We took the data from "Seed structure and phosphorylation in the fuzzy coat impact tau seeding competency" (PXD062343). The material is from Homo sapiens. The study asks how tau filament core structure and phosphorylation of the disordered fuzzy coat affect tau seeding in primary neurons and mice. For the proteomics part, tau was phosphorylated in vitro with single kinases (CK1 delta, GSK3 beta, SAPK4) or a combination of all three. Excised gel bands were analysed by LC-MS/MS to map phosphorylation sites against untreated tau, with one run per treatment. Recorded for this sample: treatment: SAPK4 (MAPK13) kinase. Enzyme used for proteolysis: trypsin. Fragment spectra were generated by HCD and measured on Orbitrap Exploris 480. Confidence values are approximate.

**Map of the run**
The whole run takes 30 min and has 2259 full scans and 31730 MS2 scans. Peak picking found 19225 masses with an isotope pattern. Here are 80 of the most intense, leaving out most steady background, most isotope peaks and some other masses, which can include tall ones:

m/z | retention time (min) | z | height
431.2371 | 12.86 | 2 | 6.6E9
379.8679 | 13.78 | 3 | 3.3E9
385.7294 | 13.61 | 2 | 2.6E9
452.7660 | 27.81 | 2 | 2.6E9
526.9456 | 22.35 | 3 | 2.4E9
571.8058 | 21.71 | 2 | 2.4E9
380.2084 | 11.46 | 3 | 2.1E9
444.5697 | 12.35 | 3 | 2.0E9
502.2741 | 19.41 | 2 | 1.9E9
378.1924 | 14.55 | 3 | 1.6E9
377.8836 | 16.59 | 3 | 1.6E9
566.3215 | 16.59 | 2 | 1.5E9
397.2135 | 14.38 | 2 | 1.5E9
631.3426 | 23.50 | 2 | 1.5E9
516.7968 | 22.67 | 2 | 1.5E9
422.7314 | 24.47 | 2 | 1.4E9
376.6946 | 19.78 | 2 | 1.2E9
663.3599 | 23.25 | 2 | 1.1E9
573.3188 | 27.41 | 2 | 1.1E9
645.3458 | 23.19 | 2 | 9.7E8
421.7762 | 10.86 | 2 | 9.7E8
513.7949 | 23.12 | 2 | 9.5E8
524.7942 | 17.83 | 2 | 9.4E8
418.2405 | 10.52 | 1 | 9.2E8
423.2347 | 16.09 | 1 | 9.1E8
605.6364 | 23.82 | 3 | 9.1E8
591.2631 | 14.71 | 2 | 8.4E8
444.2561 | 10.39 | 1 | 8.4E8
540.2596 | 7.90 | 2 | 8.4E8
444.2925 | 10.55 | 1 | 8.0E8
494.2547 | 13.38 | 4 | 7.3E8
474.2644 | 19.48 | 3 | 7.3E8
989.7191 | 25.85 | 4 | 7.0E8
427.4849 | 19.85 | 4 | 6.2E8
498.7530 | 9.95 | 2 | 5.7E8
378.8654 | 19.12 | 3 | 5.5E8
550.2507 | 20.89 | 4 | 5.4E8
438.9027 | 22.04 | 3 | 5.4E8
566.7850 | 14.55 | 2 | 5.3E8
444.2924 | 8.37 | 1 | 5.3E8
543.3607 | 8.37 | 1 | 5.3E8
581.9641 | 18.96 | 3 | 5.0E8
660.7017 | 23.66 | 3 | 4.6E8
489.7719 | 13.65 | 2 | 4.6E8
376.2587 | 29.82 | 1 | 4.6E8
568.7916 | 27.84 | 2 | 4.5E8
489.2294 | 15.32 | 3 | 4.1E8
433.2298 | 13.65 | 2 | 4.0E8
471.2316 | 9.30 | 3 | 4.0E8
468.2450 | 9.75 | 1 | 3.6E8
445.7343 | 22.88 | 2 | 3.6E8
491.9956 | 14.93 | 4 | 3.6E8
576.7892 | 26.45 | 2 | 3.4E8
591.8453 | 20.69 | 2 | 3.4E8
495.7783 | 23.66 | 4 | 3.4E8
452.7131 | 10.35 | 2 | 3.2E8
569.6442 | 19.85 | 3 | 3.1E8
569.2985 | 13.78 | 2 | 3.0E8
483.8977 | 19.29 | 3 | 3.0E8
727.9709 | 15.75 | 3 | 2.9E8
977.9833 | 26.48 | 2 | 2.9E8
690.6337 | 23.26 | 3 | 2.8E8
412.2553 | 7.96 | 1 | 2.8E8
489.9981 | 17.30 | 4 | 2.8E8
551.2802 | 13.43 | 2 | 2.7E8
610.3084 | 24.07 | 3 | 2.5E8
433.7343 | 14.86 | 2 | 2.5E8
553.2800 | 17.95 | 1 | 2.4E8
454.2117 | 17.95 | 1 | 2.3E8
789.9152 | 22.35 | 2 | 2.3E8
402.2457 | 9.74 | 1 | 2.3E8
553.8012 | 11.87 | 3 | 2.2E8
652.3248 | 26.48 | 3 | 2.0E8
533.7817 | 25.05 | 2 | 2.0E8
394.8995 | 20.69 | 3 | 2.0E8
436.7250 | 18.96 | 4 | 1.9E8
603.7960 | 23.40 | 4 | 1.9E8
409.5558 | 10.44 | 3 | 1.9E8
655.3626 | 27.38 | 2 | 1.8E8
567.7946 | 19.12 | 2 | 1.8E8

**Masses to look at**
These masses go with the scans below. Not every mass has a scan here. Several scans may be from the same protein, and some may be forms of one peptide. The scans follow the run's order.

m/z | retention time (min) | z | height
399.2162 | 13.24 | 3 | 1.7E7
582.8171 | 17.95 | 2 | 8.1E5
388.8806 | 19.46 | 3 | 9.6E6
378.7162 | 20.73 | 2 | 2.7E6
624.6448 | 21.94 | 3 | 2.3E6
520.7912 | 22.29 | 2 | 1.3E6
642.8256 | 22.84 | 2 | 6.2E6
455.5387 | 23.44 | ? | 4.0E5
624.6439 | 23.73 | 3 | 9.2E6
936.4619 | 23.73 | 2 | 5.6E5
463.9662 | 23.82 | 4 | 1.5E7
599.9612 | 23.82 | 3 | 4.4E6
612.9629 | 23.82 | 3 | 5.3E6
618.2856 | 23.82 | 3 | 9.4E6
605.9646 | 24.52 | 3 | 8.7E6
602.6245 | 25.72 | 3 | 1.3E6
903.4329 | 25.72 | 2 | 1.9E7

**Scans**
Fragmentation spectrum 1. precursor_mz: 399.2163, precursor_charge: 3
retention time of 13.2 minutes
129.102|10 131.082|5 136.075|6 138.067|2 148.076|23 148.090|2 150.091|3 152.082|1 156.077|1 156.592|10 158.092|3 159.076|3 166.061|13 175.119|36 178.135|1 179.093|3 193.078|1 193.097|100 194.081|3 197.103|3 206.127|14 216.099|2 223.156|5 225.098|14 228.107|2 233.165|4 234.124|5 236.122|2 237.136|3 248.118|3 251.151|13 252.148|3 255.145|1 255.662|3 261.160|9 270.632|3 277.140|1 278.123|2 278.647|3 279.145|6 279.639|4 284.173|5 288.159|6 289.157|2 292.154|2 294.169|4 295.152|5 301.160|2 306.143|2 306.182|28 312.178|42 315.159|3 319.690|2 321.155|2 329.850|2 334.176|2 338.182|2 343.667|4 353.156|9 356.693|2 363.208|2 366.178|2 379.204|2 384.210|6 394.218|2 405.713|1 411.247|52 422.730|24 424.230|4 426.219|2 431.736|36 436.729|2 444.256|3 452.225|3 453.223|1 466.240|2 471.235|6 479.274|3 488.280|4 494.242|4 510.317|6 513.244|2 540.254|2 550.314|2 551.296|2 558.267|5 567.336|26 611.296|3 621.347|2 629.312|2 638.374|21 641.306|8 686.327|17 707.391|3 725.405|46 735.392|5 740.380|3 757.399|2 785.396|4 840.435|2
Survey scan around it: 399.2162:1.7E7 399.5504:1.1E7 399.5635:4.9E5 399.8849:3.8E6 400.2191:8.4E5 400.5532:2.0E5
Proposed sequence: [Carbamidomethyl]-YIHSAGVVHR - 0.90
From: Mitogen-activated protein kinase 13 (MAPK13, O15264)
Peak labels:
131.08	int. SA-CO
136.08	immonium Y
156.59	y2++
158.09	y1-NH3
159.08	int. SA
175.12	y1
193.10	a1
197.10	int. HS-CO
206.13	y3++
216.10	int. SAG
223.16	int. IH-CO
225.10	int. HS
236.12	b3++
237.14	int. VH
251.15	int. IH
255.66	y4++
270.63	b4-H2O++
279.64	b4++
284.17	y5++
288.16	y8+++
294.17	y2-H2O
295.15	y2-NH3
306.18	a2
312.18	y2
315.16	b5++
319.69	y6++
334.18	b2
338.18	int. IHS
343.67	b6++
353.16	int. HSAG
363.21	y7++
394.22	y3-NH3
411.25	y3
422.73	y8-H2O++
431.74	y8++
453.22	b3-H2O
471.24	b3
479.27	y9-H2O++
488.28	y9++
510.32	y4
540.25	b4-H2O
550.31	y5-NH3
558.27	b4
567.34	y5
611.30	b5-H2O
621.35	y6-NH3
638.37	y6
686.33	b6
707.39	y7-H2O
725.41	y7
757.40	a7
785.40	b7

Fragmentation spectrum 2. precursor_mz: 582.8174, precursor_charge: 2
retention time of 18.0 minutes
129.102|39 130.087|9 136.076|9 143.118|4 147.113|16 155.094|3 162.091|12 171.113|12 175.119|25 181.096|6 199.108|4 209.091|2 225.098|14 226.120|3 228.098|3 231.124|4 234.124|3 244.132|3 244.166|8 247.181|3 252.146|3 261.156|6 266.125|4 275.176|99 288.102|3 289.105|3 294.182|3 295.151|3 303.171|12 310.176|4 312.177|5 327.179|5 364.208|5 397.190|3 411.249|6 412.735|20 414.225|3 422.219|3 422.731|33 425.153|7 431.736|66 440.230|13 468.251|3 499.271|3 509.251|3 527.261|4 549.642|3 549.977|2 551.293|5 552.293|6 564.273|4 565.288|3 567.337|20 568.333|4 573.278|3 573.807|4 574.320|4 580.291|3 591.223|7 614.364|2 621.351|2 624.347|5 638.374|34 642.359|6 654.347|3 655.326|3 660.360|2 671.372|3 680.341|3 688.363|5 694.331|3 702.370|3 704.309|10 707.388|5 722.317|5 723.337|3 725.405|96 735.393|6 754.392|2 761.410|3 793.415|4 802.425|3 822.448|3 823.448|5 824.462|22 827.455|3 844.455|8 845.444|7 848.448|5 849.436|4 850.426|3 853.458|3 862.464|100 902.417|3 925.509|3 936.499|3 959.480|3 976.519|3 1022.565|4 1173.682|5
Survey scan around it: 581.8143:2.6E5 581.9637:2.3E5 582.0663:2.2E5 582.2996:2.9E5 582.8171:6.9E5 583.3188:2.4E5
Compared with scan 1, this peptide measures about 31.01 Da lighter. The peaks in common include that scan's y1, y2, y3, y5, y6, y7 and y8++. Shifted by that mass: that scan's b2 to 303.17, b3 to 440.23, b4 to 527.26, b6 to 655.33, b7 to 754.39.
Proposed sequence: [Delta:H(2)C(2)]-YIHSAGVVHR - 0.75
From: Mitogen-activated protein kinase 13 (MAPK13, O15264), if the peptide is right
Peak labels:
136.08	immonium Y
162.09	a1
175.12	y1
225.10	int. HS
275.18	a2
295.15	y2-NH3
303.17	b2
312.18	y2
411.25	y3
422.22	b3-H2O
422.73	y8-H2O++
431.74	y8++
440.23	b3
499.27	a4
509.25	b4-H2O
527.26	b4
567.34	y5
573.81	prec-H2O++
580.29	b5-H2O
621.35	y6-NH3
638.37	y6
655.33	b6
725.41	y7
754.39	b7
844.46	y8-H2O
845.44	y8-NH3
853.46	b8
862.46	y8

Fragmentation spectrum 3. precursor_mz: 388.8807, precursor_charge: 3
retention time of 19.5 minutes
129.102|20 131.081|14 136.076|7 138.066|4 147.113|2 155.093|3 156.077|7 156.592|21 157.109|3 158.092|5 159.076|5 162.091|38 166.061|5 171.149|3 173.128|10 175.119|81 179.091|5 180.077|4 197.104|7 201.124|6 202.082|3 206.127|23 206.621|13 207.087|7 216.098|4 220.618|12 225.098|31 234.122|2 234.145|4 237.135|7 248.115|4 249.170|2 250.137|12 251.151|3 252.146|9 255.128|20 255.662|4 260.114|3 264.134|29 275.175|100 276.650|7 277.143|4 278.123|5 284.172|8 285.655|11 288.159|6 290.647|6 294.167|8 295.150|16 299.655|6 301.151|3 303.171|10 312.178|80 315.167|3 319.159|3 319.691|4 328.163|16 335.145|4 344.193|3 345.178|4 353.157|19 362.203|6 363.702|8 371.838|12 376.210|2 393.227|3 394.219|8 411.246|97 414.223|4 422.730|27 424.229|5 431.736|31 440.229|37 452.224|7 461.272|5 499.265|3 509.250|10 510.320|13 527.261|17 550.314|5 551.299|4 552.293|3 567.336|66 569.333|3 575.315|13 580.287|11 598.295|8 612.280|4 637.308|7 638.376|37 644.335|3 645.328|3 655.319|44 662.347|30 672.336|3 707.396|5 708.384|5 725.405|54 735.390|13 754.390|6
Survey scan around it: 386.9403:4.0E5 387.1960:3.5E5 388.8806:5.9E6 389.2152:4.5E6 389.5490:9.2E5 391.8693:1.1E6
Against scan 1, this peptide measures about 31.01 Da lighter. Shared peaks include scan 1's y4++, y5, y5++, y6, y6++, y7, y8++ and y8+++. Shifted by that mass, divided by the ion's charge: scan 1's b2 to 303.17, b3 to 440.23, b3++ to 220.62, b4 to 527.26, b4++ to 264.13.
Proposed sequence: [Delta:H(2)C(2)]-YIHSAGVVHR - 0.90
From: Mitogen-activated protein kinase 13 (MAPK13, O15264)
Peak labels:
131.08	int. SA-CO
136.08	immonium Y
156.59	y2++
157.11	y1-H2O
158.09	y1-NH3
159.08	int. SA
162.09	a1
175.12	y1
197.10	int. HS-CO
206.13	y3++
207.09	int. HS-H2O
216.10	int. SAG
220.62	b3++
225.10	int. HS
237.14	int. VH
251.15	int. IH
255.13	b4-H2O++
255.66	y4++
264.13	b4++
275.18	a2
284.17	y5++
288.16	y8+++
290.65	b5-H2O++
294.17	y2-H2O
295.15	y2-NH3
299.66	b5++
303.17	b2
312.18	y2
315.17	int. SAGV
319.16	b6-H2O++
319.69	y6++
328.16	b6++
353.16	int. HSAG
393.23	int. GVVH
394.22	y3-NH3
411.25	y3
422.73	y8-H2O++
431.74	y8++
440.23	b3
499.27	a4
509.25	b4-H2O
510.32	y4
527.26	b4
550.31	y5-NH3
567.34	y5
580.29	b5-H2O
598.30	b5
637.31	b6-H2O
638.38	y6
655.32	b6
707.40	y7-H2O
708.38	y7-NH3
725.41	y7
754.39	b7

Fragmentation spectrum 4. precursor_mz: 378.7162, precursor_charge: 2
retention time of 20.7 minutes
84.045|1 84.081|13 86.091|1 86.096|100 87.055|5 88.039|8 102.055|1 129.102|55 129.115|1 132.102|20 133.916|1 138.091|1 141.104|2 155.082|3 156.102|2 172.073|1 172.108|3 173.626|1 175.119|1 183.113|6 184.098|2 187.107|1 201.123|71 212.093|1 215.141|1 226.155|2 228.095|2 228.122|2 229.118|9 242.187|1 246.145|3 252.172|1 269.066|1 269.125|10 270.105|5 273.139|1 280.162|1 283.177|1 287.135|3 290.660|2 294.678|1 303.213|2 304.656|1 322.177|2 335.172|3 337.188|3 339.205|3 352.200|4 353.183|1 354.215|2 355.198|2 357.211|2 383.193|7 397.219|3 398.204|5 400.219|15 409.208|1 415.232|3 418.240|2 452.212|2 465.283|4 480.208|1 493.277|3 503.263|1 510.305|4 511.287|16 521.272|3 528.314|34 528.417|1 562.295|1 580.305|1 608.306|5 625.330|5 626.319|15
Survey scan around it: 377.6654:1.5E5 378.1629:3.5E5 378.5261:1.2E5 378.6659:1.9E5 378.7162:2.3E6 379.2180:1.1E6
Proposed sequence: DLKPGNL - 0.70
From: Mitogen-activated protein kinase 13 (MAPK13, O15264) (or a close relative), if the peptide is right
Peak labels:
84.08	immonium K-NH3
86.10	immonium L/I
87.06	immonium N
88.04	a1
132.10	y1
155.08	int. PG
172.07	int. GN
201.12	a2
226.16	int. KP
229.12	b2
242.19	int. LK
246.15	y2
269.13	int. PGN
283.18	int. KPG
304.66	b6-NH3++
339.21	b3-H2O
357.21	b3
383.19	y4-NH3
397.22	int. KPGN
400.22	y4
493.28	b5-H2O
511.29	b5
528.31	y5
608.31	b6-NH3
625.33	b6

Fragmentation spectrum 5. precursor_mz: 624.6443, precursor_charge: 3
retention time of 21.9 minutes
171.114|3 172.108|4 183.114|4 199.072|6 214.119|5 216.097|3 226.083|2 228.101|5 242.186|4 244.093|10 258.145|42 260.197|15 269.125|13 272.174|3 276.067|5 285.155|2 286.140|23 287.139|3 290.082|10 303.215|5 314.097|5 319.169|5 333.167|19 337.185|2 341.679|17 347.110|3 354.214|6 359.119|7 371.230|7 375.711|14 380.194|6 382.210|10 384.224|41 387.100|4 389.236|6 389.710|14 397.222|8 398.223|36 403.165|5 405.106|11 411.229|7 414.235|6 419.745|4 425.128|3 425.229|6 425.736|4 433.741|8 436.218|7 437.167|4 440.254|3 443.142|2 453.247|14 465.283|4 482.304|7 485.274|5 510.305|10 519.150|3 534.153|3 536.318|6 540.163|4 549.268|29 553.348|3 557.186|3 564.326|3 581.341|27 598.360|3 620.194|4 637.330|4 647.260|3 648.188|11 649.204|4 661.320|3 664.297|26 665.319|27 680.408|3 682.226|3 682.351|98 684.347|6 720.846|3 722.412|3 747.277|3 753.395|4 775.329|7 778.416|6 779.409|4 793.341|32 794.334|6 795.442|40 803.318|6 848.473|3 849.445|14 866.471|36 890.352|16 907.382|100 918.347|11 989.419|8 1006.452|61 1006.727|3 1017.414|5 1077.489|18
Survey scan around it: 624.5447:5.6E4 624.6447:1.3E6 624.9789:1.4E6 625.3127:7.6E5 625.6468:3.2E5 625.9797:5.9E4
Proposed sequence: D[Carbamidomethyl]LKPGNLAVNEDC[Carbamidomethyl]ELK - 0.50; or [Carbamidomethyl]-DLKPGNLAVNEDC[Carbamidomethyl]ELK - 0.20
Too few site-determining ions to place the modification firmly.
From: Mitogen-activated protein kinase 13 (MAPK13, O15264) (or a close relative), if the peptide is right
Peak labels for the leading candidate:
171.11	int. AV
214.12	int. VN
216.10	int. NE-CO
226.08	int. NE-H2O
242.19	y2-H2O
244.09	int. NE
258.15	a2
260.20	y2
269.13	int. PGN
276.07	int. DC[Carbamidomethyl]
285.16	int. GNL
286.14	b2
290.08	int. C[Carbamidomethyl]E
333.17	b6-NH3++
341.68	b6++
359.12	int. NED
371.23	y3-H2O
382.21	int. PGNL
387.10	int. EDC[Carbamidomethyl]-H2O
389.24	y3
389.71	b7-NH3++
397.22	int. KPGN
398.22	b7++
403.17	int. C[Carbamidomethyl]EL
405.11	int. EDC[Carbamidomethyl]
414.24	b3
425.23	b8-NH3++
433.74	b8++
453.25	int. PGNLA
519.15	int. NEDC[Carbamidomethyl]
534.15	int. EDC[Carbamidomethyl]E
549.27	y4
664.30	y5
665.32	b6-NH3
682.35	b6
720.85	y13-H2O++
775.33	y6-H2O
778.42	b7-NH3
793.34	y6
795.44	b7
849.45	b8-NH3
866.47	b8
890.35	y7-NH3
907.38	y7
989.42	y8-NH3
1006.45	y8
1077.49	y9

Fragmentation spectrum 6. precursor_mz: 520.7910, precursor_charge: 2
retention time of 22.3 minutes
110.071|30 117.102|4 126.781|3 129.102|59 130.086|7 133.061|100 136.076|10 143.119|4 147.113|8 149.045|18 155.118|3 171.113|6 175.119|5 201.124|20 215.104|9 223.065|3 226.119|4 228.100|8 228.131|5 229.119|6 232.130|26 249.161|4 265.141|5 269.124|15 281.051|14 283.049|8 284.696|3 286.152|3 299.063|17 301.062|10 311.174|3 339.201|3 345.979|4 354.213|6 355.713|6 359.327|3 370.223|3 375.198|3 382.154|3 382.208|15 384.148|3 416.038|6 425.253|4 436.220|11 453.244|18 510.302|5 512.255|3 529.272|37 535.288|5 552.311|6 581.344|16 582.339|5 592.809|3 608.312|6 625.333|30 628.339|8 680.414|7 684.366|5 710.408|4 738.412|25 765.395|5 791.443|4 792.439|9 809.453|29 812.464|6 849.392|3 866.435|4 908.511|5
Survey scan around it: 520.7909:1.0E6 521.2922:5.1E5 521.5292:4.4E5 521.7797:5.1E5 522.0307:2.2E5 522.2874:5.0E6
Proposed sequence: DLKPGNLAVN - 0.99
From: Mitogen-activated protein kinase 13 (MAPK13, O15264) (or a close relative)
Peak labels:
133.06	y1
201.12	a2
215.10	y2-NH3
229.12	b2
232.13	y2
269.12	int. PGN
339.20	b3-H2O
382.21	int. PGNL
453.24	int. PGNLA
552.31	int. PGNLAV
608.31	b6-NH3
625.33	b6
684.37	y7
738.41	b7
791.44	b8-H2O
809.45	b8
812.46	y8
908.51	b9

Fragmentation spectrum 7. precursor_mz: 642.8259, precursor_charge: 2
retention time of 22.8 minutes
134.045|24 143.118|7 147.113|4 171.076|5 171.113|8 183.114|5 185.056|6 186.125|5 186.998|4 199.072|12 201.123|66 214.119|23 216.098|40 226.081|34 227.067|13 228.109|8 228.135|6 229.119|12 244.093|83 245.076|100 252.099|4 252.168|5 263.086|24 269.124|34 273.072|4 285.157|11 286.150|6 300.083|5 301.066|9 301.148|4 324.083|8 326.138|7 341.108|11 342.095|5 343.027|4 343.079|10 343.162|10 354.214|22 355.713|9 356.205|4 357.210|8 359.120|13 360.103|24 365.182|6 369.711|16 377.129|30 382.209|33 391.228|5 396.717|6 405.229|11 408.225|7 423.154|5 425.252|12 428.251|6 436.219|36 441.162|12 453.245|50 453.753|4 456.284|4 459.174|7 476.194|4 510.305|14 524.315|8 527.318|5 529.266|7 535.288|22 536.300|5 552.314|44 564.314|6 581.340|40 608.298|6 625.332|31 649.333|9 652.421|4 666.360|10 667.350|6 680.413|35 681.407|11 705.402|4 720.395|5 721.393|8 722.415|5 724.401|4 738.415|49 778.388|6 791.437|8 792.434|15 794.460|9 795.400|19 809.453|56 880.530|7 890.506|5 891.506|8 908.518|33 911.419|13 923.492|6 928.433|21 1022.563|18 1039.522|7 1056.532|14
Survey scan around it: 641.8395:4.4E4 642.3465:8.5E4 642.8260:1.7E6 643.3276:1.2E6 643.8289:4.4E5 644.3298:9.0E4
Against scan 6, this peptide measures about 244.07 Da heavier. Shared peaks include scan 6's b2, b6, b7, b8 and b9. Moved by the same mass: that scan's y1 to 377.13 (y3 here), y2 to 476.19 (y4 here), y7 to 928.43 (y9 here), y8 to 1056.53 (y10 here).
Proposed sequence: DLKPGNLAVNED - 0.99
From: Mitogen-activated protein kinase 13 (MAPK13, O15264) (or a close relative)
Peak labels:
134.05	y1
143.12	int. AV-CO
171.11	int. AV
186.13	int. VN-CO
201.12	a2
214.12	int. VN
216.10	int. NE-CO
226.08	int. NE-H2O
228.14	int. NL
229.12	b2
244.09	int. NE
245.08	y2-H2O
263.09	y2
269.12	int. PGN
285.16	int. GNL
343.16	int. VNE
357.21	b3
359.12	y3-H2O
360.10	y3-NH3
369.71	b7++
377.13	y3
382.21	int. PGNL
396.72	b8-NH3++
405.23	b8++
453.25	int. PGNLA
459.17	y4-NH3
476.19	y4
552.31	int. PGNLAV
608.30	b6-NH3
625.33	b6
720.40	b7-H2O
721.39	b7-NH3
738.42	b7
791.44	b8-H2O
792.43	b8-NH3
809.45	b8
880.53	a9
890.51	b9-H2O
908.52	b9
911.42	y9-NH3
928.43	y9
1022.56	b10
1056.53	y10

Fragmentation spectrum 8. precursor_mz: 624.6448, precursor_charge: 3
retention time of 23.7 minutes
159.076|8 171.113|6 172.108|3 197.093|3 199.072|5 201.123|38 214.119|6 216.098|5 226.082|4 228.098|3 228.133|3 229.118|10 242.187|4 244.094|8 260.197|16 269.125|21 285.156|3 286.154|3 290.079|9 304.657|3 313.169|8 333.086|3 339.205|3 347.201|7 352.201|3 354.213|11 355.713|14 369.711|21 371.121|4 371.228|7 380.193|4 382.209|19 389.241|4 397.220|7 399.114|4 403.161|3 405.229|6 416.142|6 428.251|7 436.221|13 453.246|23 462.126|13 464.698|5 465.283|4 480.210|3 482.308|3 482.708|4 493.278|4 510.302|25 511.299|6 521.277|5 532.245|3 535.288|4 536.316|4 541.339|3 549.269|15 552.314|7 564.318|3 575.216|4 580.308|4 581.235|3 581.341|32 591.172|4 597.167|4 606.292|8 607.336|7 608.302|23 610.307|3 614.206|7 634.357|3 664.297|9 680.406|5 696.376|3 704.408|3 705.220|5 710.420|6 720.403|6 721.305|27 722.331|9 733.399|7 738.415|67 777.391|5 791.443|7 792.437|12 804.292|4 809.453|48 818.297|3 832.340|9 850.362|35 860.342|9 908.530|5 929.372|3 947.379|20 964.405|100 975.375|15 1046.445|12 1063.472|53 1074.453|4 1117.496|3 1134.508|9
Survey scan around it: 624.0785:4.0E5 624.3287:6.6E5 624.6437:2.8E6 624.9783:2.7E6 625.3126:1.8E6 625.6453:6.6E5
Compared with scan 7, this peptide measures about 587.28 Da heavier. Recurring here: that scan's b2, b7, b7++, b8 and b8++. Moved by the same mass: scan 7's y2 to 850.36 (y6 here), y3 to 964.41 (y7 here), y4 to 1063.47 (y8 here).
Proposed sequence: DLKPGNLAVNE[Carbamidomethyl]DC[Carbamidomethyl]ELK - 0.70
From: Mitogen-activated protein kinase 13 (MAPK13, O15264) (or a close relative), if the peptide is right
Peak labels:
171.11	int. AV
201.12	a2
214.12	int. VN
228.13	int. NL
229.12	b2
242.19	y2-H2O
260.20	y2
269.13	int. PGN
285.16	int. GNL
290.08	int. C[Carbamidomethyl]E
304.66	b6-NH3++
313.17	b6++
339.21	b3-H2O
369.71	b7++
371.23	y3-H2O
382.21	int. PGNL
389.24	y3
397.22	int. KPGN
405.23	b8++
416.14	int. NE[Carbamidomethyl]D
453.25	int. PGNLA
462.13	int. E[Carbamidomethyl]DC[Carbamidomethyl]
482.71	y7++
493.28	b5-H2O
532.25	y8++
549.27	y4
552.31	int. PGNLAV
591.17	int. E[Carbamidomethyl]DC[Carbamidomethyl]E
608.30	b6-NH3
664.30	y5
710.42	a7
720.40	b7-H2O
738.42	b7
791.44	b8-H2O
809.45	b8
850.36	y6
947.38	y7-NH3
964.41	y7
1046.45	y8-NH3
1063.47	y8
1134.51	y9

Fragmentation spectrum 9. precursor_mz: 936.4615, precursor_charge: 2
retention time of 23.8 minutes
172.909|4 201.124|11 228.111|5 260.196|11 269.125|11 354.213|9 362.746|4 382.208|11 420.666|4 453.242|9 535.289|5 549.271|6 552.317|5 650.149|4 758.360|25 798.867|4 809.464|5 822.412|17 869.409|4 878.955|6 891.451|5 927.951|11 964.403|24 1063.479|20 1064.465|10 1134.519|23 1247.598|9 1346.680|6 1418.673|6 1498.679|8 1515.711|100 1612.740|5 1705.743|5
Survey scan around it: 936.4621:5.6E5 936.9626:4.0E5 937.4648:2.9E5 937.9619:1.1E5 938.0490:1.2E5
Proposed sequence: DLKPGNLAVNED[Carbamidomethyl]C[Carbamidomethyl]ELK - 0.45; or DLKPGNLAVNE[Carbamidomethyl]DC[Carbamidomethyl]ELK - 0.30
Too few site-determining ions to place the modification firmly.
From: Mitogen-activated protein kinase 13 (MAPK13, O15264) (or a close relative), if the peptide is right
Peak labels for the leading candidate:
201.12	a2
260.20	y2
269.13	int. PGN
382.21	int. PGNL
549.27	y4
552.32	int. PGNLAV
758.36	y13++
809.46	b8
822.41	y14++
878.96	y15++
927.95	prec-NH3++
964.40	y7
1063.48	y8
1134.52	y9
1247.60	y10
1418.67	y12
1498.68	y13-NH3
1515.71	y13
1612.74	b14

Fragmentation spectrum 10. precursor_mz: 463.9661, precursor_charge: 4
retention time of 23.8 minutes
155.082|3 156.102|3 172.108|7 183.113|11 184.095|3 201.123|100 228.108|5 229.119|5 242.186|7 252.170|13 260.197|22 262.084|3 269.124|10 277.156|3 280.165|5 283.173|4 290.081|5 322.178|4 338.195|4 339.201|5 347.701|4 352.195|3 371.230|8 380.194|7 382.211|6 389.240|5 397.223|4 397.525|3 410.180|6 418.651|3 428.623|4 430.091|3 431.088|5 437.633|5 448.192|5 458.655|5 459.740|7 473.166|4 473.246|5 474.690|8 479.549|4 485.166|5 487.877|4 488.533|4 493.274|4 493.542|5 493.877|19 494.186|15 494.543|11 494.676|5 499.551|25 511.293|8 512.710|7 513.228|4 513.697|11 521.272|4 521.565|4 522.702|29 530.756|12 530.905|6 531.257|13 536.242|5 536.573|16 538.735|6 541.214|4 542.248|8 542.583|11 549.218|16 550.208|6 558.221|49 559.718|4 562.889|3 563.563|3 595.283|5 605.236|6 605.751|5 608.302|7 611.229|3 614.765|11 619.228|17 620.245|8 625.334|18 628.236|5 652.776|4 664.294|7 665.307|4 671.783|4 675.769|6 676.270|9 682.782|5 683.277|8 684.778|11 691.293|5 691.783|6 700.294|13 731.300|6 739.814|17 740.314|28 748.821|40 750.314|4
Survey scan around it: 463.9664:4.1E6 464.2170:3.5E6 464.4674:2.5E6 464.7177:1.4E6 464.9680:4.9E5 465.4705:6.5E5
Proposed sequence: DLKPGNLAVNEDC[Carbamidomethyl]ELK + a calcium ion in place of two protons (+37.947 Da) (site open) - 0.90
From: Mitogen-activated protein kinase 13 (MAPK13, O15264) (or a close relative)
Peak labels:
155.08	int. PG
201.12	a2
229.12	b2
242.19	y2-H2O
260.20	y2
262.08	int. C[Carbamidomethyl]E-CO
269.12	int. PGN
290.08	int. C[Carbamidomethyl]E
339.20	b3-H2O
371.23	y3-H2O
382.21	int. PGNL
389.24	y3
397.22	int. KPGN
473.17	y7++
493.27	b5-H2O
511.29	b5
513.70	y8-H2O++
522.70	y8++
531.26	y4-H2O
542.25	y14+++
542.58	y14+++ 13C
549.22	y9-H2O++
558.22	y9++
595.28	b11++
605.75	y10-H2O++
608.30	b6-NH3
614.77	y10++
625.33	b6
664.29	y5
671.78	y11++
691.29	y12-H2O++
691.78	y12-NH3++
700.29	y12++
739.81	y13-H2O++
740.31	y13-NH3++
748.82	y13++

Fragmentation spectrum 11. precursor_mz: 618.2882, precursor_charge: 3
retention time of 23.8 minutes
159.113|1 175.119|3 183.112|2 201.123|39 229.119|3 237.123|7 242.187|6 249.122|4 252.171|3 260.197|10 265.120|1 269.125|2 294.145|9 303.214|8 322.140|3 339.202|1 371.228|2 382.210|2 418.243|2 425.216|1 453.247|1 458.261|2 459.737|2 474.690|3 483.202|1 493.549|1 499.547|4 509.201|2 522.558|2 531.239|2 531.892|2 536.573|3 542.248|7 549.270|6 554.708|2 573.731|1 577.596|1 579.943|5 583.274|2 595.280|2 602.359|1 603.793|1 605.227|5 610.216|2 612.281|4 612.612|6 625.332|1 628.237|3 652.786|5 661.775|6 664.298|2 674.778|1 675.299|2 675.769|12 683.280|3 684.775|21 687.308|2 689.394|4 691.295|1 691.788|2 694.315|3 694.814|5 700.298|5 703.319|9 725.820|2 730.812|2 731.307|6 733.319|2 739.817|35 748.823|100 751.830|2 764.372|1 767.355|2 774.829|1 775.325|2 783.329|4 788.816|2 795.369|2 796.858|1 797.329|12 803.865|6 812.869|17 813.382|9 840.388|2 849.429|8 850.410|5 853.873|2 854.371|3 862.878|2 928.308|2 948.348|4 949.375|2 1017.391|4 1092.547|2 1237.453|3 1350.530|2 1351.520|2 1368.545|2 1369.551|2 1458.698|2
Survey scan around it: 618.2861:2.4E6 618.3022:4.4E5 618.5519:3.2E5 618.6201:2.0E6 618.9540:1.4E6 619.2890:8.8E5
Same neutral mass as scan 10, in a different charge state and at about the same time. A modification may sit on another residue here, which would move the fragments between the two sites. Recurring here: scan 10's b2, b6, b11++, y2, y5, y12++, y13++ and y14+++.
Proposed sequence: DLKPGNLAVNEDC[Carbamidomethyl]ELK and a potassium ion in place of a proton (+37.956 Da), position not fixed by the fragments - 0.90
From: Mitogen-activated protein kinase 13 (MAPK13, O15264) (or a close relative)
Peak labels:
201.12	a2
229.12	b2
242.19	y2-H2O
260.20	y2
269.13	int. PGN
339.20	b3-H2O
371.23	y3-H2O
382.21	int. PGNL
453.25	int. PGNLA
542.25	y14+++
549.27	y4
579.94	y15+++
595.28	b11++
612.28	prec-H2O+++
612.61	prec-NH3+++
625.33	b6
652.79	b12++
664.30	y5
691.30	y12-H2O++
691.79	y12-NH3++
700.30	y12++
739.82	y13-H2O++
748.82	y13++
788.82	b14-NH3++
797.33	b14++
803.87	y14-H2O++
812.87	y14++
853.87	b15++
854.37	b15++ 13C
928.31	y7-NH3

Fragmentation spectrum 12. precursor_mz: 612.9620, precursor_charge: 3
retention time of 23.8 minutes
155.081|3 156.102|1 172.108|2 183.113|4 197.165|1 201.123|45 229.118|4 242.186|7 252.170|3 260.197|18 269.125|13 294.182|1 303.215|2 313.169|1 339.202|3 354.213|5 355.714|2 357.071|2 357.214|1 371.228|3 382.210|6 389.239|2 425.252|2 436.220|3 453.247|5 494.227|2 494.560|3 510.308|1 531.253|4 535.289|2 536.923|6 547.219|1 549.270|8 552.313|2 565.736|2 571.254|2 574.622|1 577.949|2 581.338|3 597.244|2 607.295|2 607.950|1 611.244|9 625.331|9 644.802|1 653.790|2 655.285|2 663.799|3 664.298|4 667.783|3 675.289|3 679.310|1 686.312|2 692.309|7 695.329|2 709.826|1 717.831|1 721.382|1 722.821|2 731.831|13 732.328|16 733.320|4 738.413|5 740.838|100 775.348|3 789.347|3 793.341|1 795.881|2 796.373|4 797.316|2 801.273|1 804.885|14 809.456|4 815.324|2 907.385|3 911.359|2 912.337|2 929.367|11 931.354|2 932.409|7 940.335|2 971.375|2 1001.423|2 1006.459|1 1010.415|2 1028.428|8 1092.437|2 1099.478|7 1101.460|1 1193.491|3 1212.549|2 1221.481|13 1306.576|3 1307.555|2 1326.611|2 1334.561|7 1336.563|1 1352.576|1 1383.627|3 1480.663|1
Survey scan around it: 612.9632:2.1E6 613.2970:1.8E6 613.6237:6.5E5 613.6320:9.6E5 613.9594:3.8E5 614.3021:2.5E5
Compared with scan 10, the neutral mass is about 15.97 Da lighter. Recurring here: that scan's b2, b6, y2, y3 and y5. Moved by the same mass, divided by the ion's charge: that scan's y11++ to 663.80, y12++ to 692.31, y13++ to 740.84, y14+++ to 536.92.
Proposed sequence: DLKPGNLAVNEDC[Carbamidomethyl]ELK plus a sodium ion in place of a proton (+21.982 Da), site not determined - 0.90
From: Mitogen-activated protein kinase 13 (MAPK13, O15264) (or a close relative)
Peak labels:
155.08	int. PG
201.12	a2
229.12	b2
242.19	y2-H2O
260.20	y2
269.13	int. PGN
313.17	b6++
339.20	b3-H2O
357.21	b3
371.23	y3-H2O
382.21	int. PGNL
389.24	y3
453.25	int. PGNLA
494.23	y13+++
494.56	y13+++ 13C
531.25	y4-H2O
536.92	y14+++
549.27	y4
552.31	int. PGNLAV
574.62	y15+++
607.30	prec-NH3+++
625.33	b6
644.80	b12++
655.29	y11-NH3++
663.80	y11++
664.30	y5
692.31	y12++
721.38	b7-NH3
731.83	y13-H2O++
732.33	y13-NH3++
738.41	b7
740.84	y13++
789.35	b14++
795.88	y14-H2O++
796.37	y14-NH3++
797.32	y6-H2O
804.89	y14++
809.46	b8
815.32	y6
911.36	y7-H2O
912.34	y7-NH3
929.37	y7
1010.42	y8-H2O
1028.43	y8
1099.48	y9
1212.55	y10
1326.61	y11
1383.63	y12
1480.66	y13

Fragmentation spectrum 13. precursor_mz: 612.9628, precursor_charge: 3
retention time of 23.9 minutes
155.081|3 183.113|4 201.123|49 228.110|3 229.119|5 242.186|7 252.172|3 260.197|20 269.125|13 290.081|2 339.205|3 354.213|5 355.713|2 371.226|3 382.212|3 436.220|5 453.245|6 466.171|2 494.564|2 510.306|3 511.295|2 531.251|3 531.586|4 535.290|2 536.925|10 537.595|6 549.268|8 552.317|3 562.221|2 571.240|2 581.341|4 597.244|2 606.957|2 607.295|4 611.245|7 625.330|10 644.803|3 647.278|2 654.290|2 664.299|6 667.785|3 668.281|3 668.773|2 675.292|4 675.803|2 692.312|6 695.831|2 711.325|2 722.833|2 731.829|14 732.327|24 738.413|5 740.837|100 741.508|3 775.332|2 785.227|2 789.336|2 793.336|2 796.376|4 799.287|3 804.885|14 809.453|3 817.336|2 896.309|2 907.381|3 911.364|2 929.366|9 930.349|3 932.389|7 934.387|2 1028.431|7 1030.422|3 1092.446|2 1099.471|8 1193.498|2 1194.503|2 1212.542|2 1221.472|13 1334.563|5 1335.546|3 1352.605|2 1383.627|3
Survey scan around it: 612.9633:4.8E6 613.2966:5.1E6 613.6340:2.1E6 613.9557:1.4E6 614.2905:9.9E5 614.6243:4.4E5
The same precursor as scan 12 and at about the same time. Recurring here: scan 12's y8, y9, y10, y12, y12++, y13++, y14++ and y14+++.
Proposed sequence: DLKPGNLAVNEDC[Carbamidomethyl]ELK and a sodium ion in place of a proton (+21.982 Da), position not fixed by the fragments - 0.90
From: Mitogen-activated protein kinase 13 (MAPK13, O15264) (or a close relative)
Peak labels:
155.08	int. PG
201.12	a2
229.12	b2
242.19	y2-H2O
260.20	y2
269.13	int. PGN
290.08	int. C[Carbamidomethyl]E
339.21	b3-H2O
371.23	y3-H2O
453.25	int. PGNLA
511.30	b5
531.25	y4-H2O
536.93	y14+++
549.27	y4
552.32	int. PGNLAV
606.96	prec-H2O+++
607.30	prec-NH3+++
625.33	b6
644.80	b12++
647.28	y5-NH3
664.30	y5
692.31	y12++
731.83	y13-H2O++
732.33	y13-NH3++
738.41	b7
740.84	y13++
789.34	b14++
796.38	y14-NH3++
804.89	y14++
809.45	b8
911.36	y7-H2O
929.37	y7
1028.43	y8
1099.47	y9
1212.54	y10
1383.63	y12

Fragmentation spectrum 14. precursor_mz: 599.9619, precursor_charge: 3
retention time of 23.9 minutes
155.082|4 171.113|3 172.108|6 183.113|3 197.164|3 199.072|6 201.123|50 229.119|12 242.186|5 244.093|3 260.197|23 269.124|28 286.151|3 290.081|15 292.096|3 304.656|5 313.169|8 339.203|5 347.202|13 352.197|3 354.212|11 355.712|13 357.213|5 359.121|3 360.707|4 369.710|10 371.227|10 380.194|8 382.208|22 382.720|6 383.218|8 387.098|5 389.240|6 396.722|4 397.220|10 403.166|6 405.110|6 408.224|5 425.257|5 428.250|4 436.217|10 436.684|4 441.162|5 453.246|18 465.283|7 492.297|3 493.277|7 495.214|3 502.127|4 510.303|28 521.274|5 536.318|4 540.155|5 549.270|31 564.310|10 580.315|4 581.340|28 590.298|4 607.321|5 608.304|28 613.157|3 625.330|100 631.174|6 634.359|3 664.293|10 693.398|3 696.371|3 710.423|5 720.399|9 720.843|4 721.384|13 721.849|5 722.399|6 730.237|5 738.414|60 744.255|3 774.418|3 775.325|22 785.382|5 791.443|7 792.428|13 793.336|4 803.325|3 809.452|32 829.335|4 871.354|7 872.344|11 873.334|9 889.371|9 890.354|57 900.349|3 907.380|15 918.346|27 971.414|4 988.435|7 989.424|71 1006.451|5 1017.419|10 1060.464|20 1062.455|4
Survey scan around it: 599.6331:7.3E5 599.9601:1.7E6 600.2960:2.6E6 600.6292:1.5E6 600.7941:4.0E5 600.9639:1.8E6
Proposed sequence: no reliable match

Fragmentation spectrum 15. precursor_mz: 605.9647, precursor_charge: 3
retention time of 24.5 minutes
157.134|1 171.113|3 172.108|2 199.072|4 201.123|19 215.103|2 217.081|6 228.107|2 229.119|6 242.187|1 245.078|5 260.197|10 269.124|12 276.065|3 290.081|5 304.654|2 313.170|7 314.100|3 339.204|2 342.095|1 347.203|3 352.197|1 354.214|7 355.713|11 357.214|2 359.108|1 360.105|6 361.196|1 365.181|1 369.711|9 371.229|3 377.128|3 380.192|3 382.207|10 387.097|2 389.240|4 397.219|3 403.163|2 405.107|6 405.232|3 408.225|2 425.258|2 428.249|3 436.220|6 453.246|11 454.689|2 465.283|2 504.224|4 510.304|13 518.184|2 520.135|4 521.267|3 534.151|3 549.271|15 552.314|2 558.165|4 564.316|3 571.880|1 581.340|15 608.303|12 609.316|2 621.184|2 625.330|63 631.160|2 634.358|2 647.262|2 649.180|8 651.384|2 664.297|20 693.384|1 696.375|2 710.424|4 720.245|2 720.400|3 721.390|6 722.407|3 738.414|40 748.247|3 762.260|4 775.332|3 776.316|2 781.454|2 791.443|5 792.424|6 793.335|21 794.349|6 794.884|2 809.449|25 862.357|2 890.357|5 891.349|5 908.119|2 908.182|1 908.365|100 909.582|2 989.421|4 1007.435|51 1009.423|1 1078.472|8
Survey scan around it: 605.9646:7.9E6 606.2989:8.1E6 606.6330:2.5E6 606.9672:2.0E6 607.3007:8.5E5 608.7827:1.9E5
Compared with scan 12, this peptide measures about 20.99 Da lighter. The peaks in common include that scan's b6, b6++, b7, b8, y2, y3, y4 and y5. Shifted by that mass: scan 12's y7 to 908.37, y8 to 1007.44, y9 to 1078.47.
Proposed sequence: DLKPGNLAVN[Deamidated]EDC[Carbamidomethyl]ELK - 0.99
From: Mitogen-activated protein kinase 13 (MAPK13, O15264) (or a close relative)
Peak labels:
171.11	int. AV
201.12	a2
215.10	int. VN[Deamidated]
217.08	int. N[Deamidated]E-CO
229.12	b2
242.19	y2-H2O
245.08	int. N[Deamidated]E
260.20	y2
269.12	int. PGN
276.07	int. DC[Carbamidomethyl]
290.08	int. C[Carbamidomethyl]E
304.65	b6-NH3++
313.17	b6++
339.20	b3-H2O
342.10	int. N[Deamidated]ED-H2O
357.21	b3
360.11	int. N[Deamidated]ED
361.20	b7-NH3++
369.71	b7++
371.23	y3-H2O
382.21	int. PGNL
387.10	int. EDC[Carbamidomethyl]-H2O
389.24	y3
397.22	int. KPGN
403.16	int. C[Carbamidomethyl]EL
405.11	int. EDC[Carbamidomethyl]
405.23	b8++
453.25	int. PGNLA
454.69	y7++
504.22	y8++
520.14	int. N[Deamidated]EDC[Carbamidomethyl]
534.15	int. EDC[Carbamidomethyl]E
549.27	y4
552.31	int. PGNLAV
608.30	b6-NH3
625.33	b6
664.30	y5
710.42	a7
720.40	b7-H2O
721.39	b7-NH3
738.41	b7
775.33	y6-H2O
776.32	y6-NH3
781.45	a8
791.44	b8-H2O
792.42	b8-NH3
793.34	y6
809.45	b8
890.36	y7-H2O
891.35	y7-NH3
908.37	y7
989.42	y8-H2O
1007.44	y8
1078.47	y9

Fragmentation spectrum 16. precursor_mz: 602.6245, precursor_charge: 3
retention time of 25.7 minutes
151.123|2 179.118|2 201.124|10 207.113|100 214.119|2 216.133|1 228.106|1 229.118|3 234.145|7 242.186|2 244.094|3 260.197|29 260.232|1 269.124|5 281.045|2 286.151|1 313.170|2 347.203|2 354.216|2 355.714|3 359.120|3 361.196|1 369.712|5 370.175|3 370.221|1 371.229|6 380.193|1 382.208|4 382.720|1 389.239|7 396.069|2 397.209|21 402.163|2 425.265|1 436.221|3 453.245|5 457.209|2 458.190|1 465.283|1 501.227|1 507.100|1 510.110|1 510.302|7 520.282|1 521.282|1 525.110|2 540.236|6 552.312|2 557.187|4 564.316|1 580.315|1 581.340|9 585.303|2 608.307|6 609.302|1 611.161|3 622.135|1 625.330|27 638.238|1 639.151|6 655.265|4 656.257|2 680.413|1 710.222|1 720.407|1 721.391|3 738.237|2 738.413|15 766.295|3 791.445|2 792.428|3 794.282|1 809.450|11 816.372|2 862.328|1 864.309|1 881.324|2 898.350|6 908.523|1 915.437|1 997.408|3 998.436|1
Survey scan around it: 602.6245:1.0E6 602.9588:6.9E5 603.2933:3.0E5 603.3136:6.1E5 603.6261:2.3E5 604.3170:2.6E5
Against scan 15, this peptide measures about 10.02 Da lighter. Recurring here: that scan's b2, b6, b6++, b7, b7++, b8, y2 and y3. Moved by the same mass: that scan's y7 to 898.35, y8 to 997.41.
Proposed sequence: DLKPGNLAVNEDC[Trioxidation]ELK - 0.90
From: Mitogen-activated protein kinase 13 (MAPK13, O15264) (or a close relative)
Peak labels:
201.12	a2
229.12	b2
242.19	y2-H2O
260.20	y2
269.12	int. PGN
313.17	b6++
359.12	int. NED
361.20	b7-NH3++
369.71	b7++
371.23	y3-H2O
382.21	int. PGNL
389.24	y3
396.07	int. EDC[Trioxidation]
453.25	int. PGNLA
458.19	int. VNED
510.11	int. NEDC[Trioxidation]
525.11	int. EDC[Trioxidation]E
540.24	y4
552.31	int. PGNLAV
608.31	b6-NH3
625.33	b6
638.24	y5-NH3
655.27	y5
720.41	b7-H2O
721.39	b7-NH3
738.41	b7
766.30	y6-H2O
791.45	b8-H2O
792.43	b8-NH3
809.45	b8
881.32	y7-NH3
898.35	y7
908.52	b9
997.41	y8

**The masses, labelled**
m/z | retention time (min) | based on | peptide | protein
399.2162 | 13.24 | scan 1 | [Carbamidomethyl]-YIHSAGVVHR | MAPK13
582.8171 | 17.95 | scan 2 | [Delta:H(2)C(2)]-YIHSAGVVHR (uncertain) | MAPK13, if the peptide is right
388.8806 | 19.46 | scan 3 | [Delta:H(2)C(2)]-YIHSAGVVHR | MAPK13
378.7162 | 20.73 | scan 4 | DLKPGNL (uncertain) | MAPK13 (or a close relative), if the peptide is right
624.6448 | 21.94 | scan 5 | D[Carbamidomethyl]LKPGNLAVNEDC[Carbamidomethyl]ELK (only a guess) | MAPK13 (or a close relative), if the peptide is right
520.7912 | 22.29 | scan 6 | DLKPGNLAVN | MAPK13 (or a close relative)
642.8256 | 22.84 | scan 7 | DLKPGNLAVNED | MAPK13 (or a close relative)
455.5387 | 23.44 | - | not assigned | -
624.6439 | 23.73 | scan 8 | DLKPGNLAVNE[Carbamidomethyl]DC[Carbamidomethyl]ELK (uncertain) | MAPK13 (or a close relative), if the peptide is right
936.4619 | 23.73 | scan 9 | DLKPGNLAVNED[Carbamidomethyl]C[Carbamidomethyl]ELK (only a guess) | MAPK13 (or a close relative), if the peptide is right
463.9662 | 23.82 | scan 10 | DLKPGNLAVNEDC[Carbamidomethyl]ELK and a calcium ion in place of two protons (+37.947 Da), position not fixed by the fragments | MAPK13 (or a close relative)
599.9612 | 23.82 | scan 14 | not assigned | -
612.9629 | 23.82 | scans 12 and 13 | DLKPGNLAVNEDC[Carbamidomethyl]ELK + a sodium ion in place of a proton (+21.982 Da) (site open) | MAPK13 (or a close relative)
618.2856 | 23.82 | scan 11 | DLKPGNLAVNEDC[Carbamidomethyl]ELK, carrying a potassium ion in place of a proton (+37.956 Da) at an undetermined site | MAPK13 (or a close relative)
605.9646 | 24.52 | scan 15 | DLKPGNLAVN[Deamidated]EDC[Carbamidomethyl]ELK | MAPK13 (or a close relative)
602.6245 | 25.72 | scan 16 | DLKPGNLAVNEDC[Trioxidation]ELK | MAPK13 (or a close relative)
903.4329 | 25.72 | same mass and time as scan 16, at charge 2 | DLKPGNLAVNEDC[Trioxidation]ELK | MAPK13 (or a close relative)

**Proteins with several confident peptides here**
- Scans 1, 3, 6, 7, 10, 11, 12, 13, 15 and 16: 4 peptides of Mitogen-activated protein kinase 13 (MAPK13, O15264). These scans cover residues 140-165 of its 365 residues. 3 of the peptides could also come from a close relative. Scans 2, 4, 5, 8 and 9 may belong here too.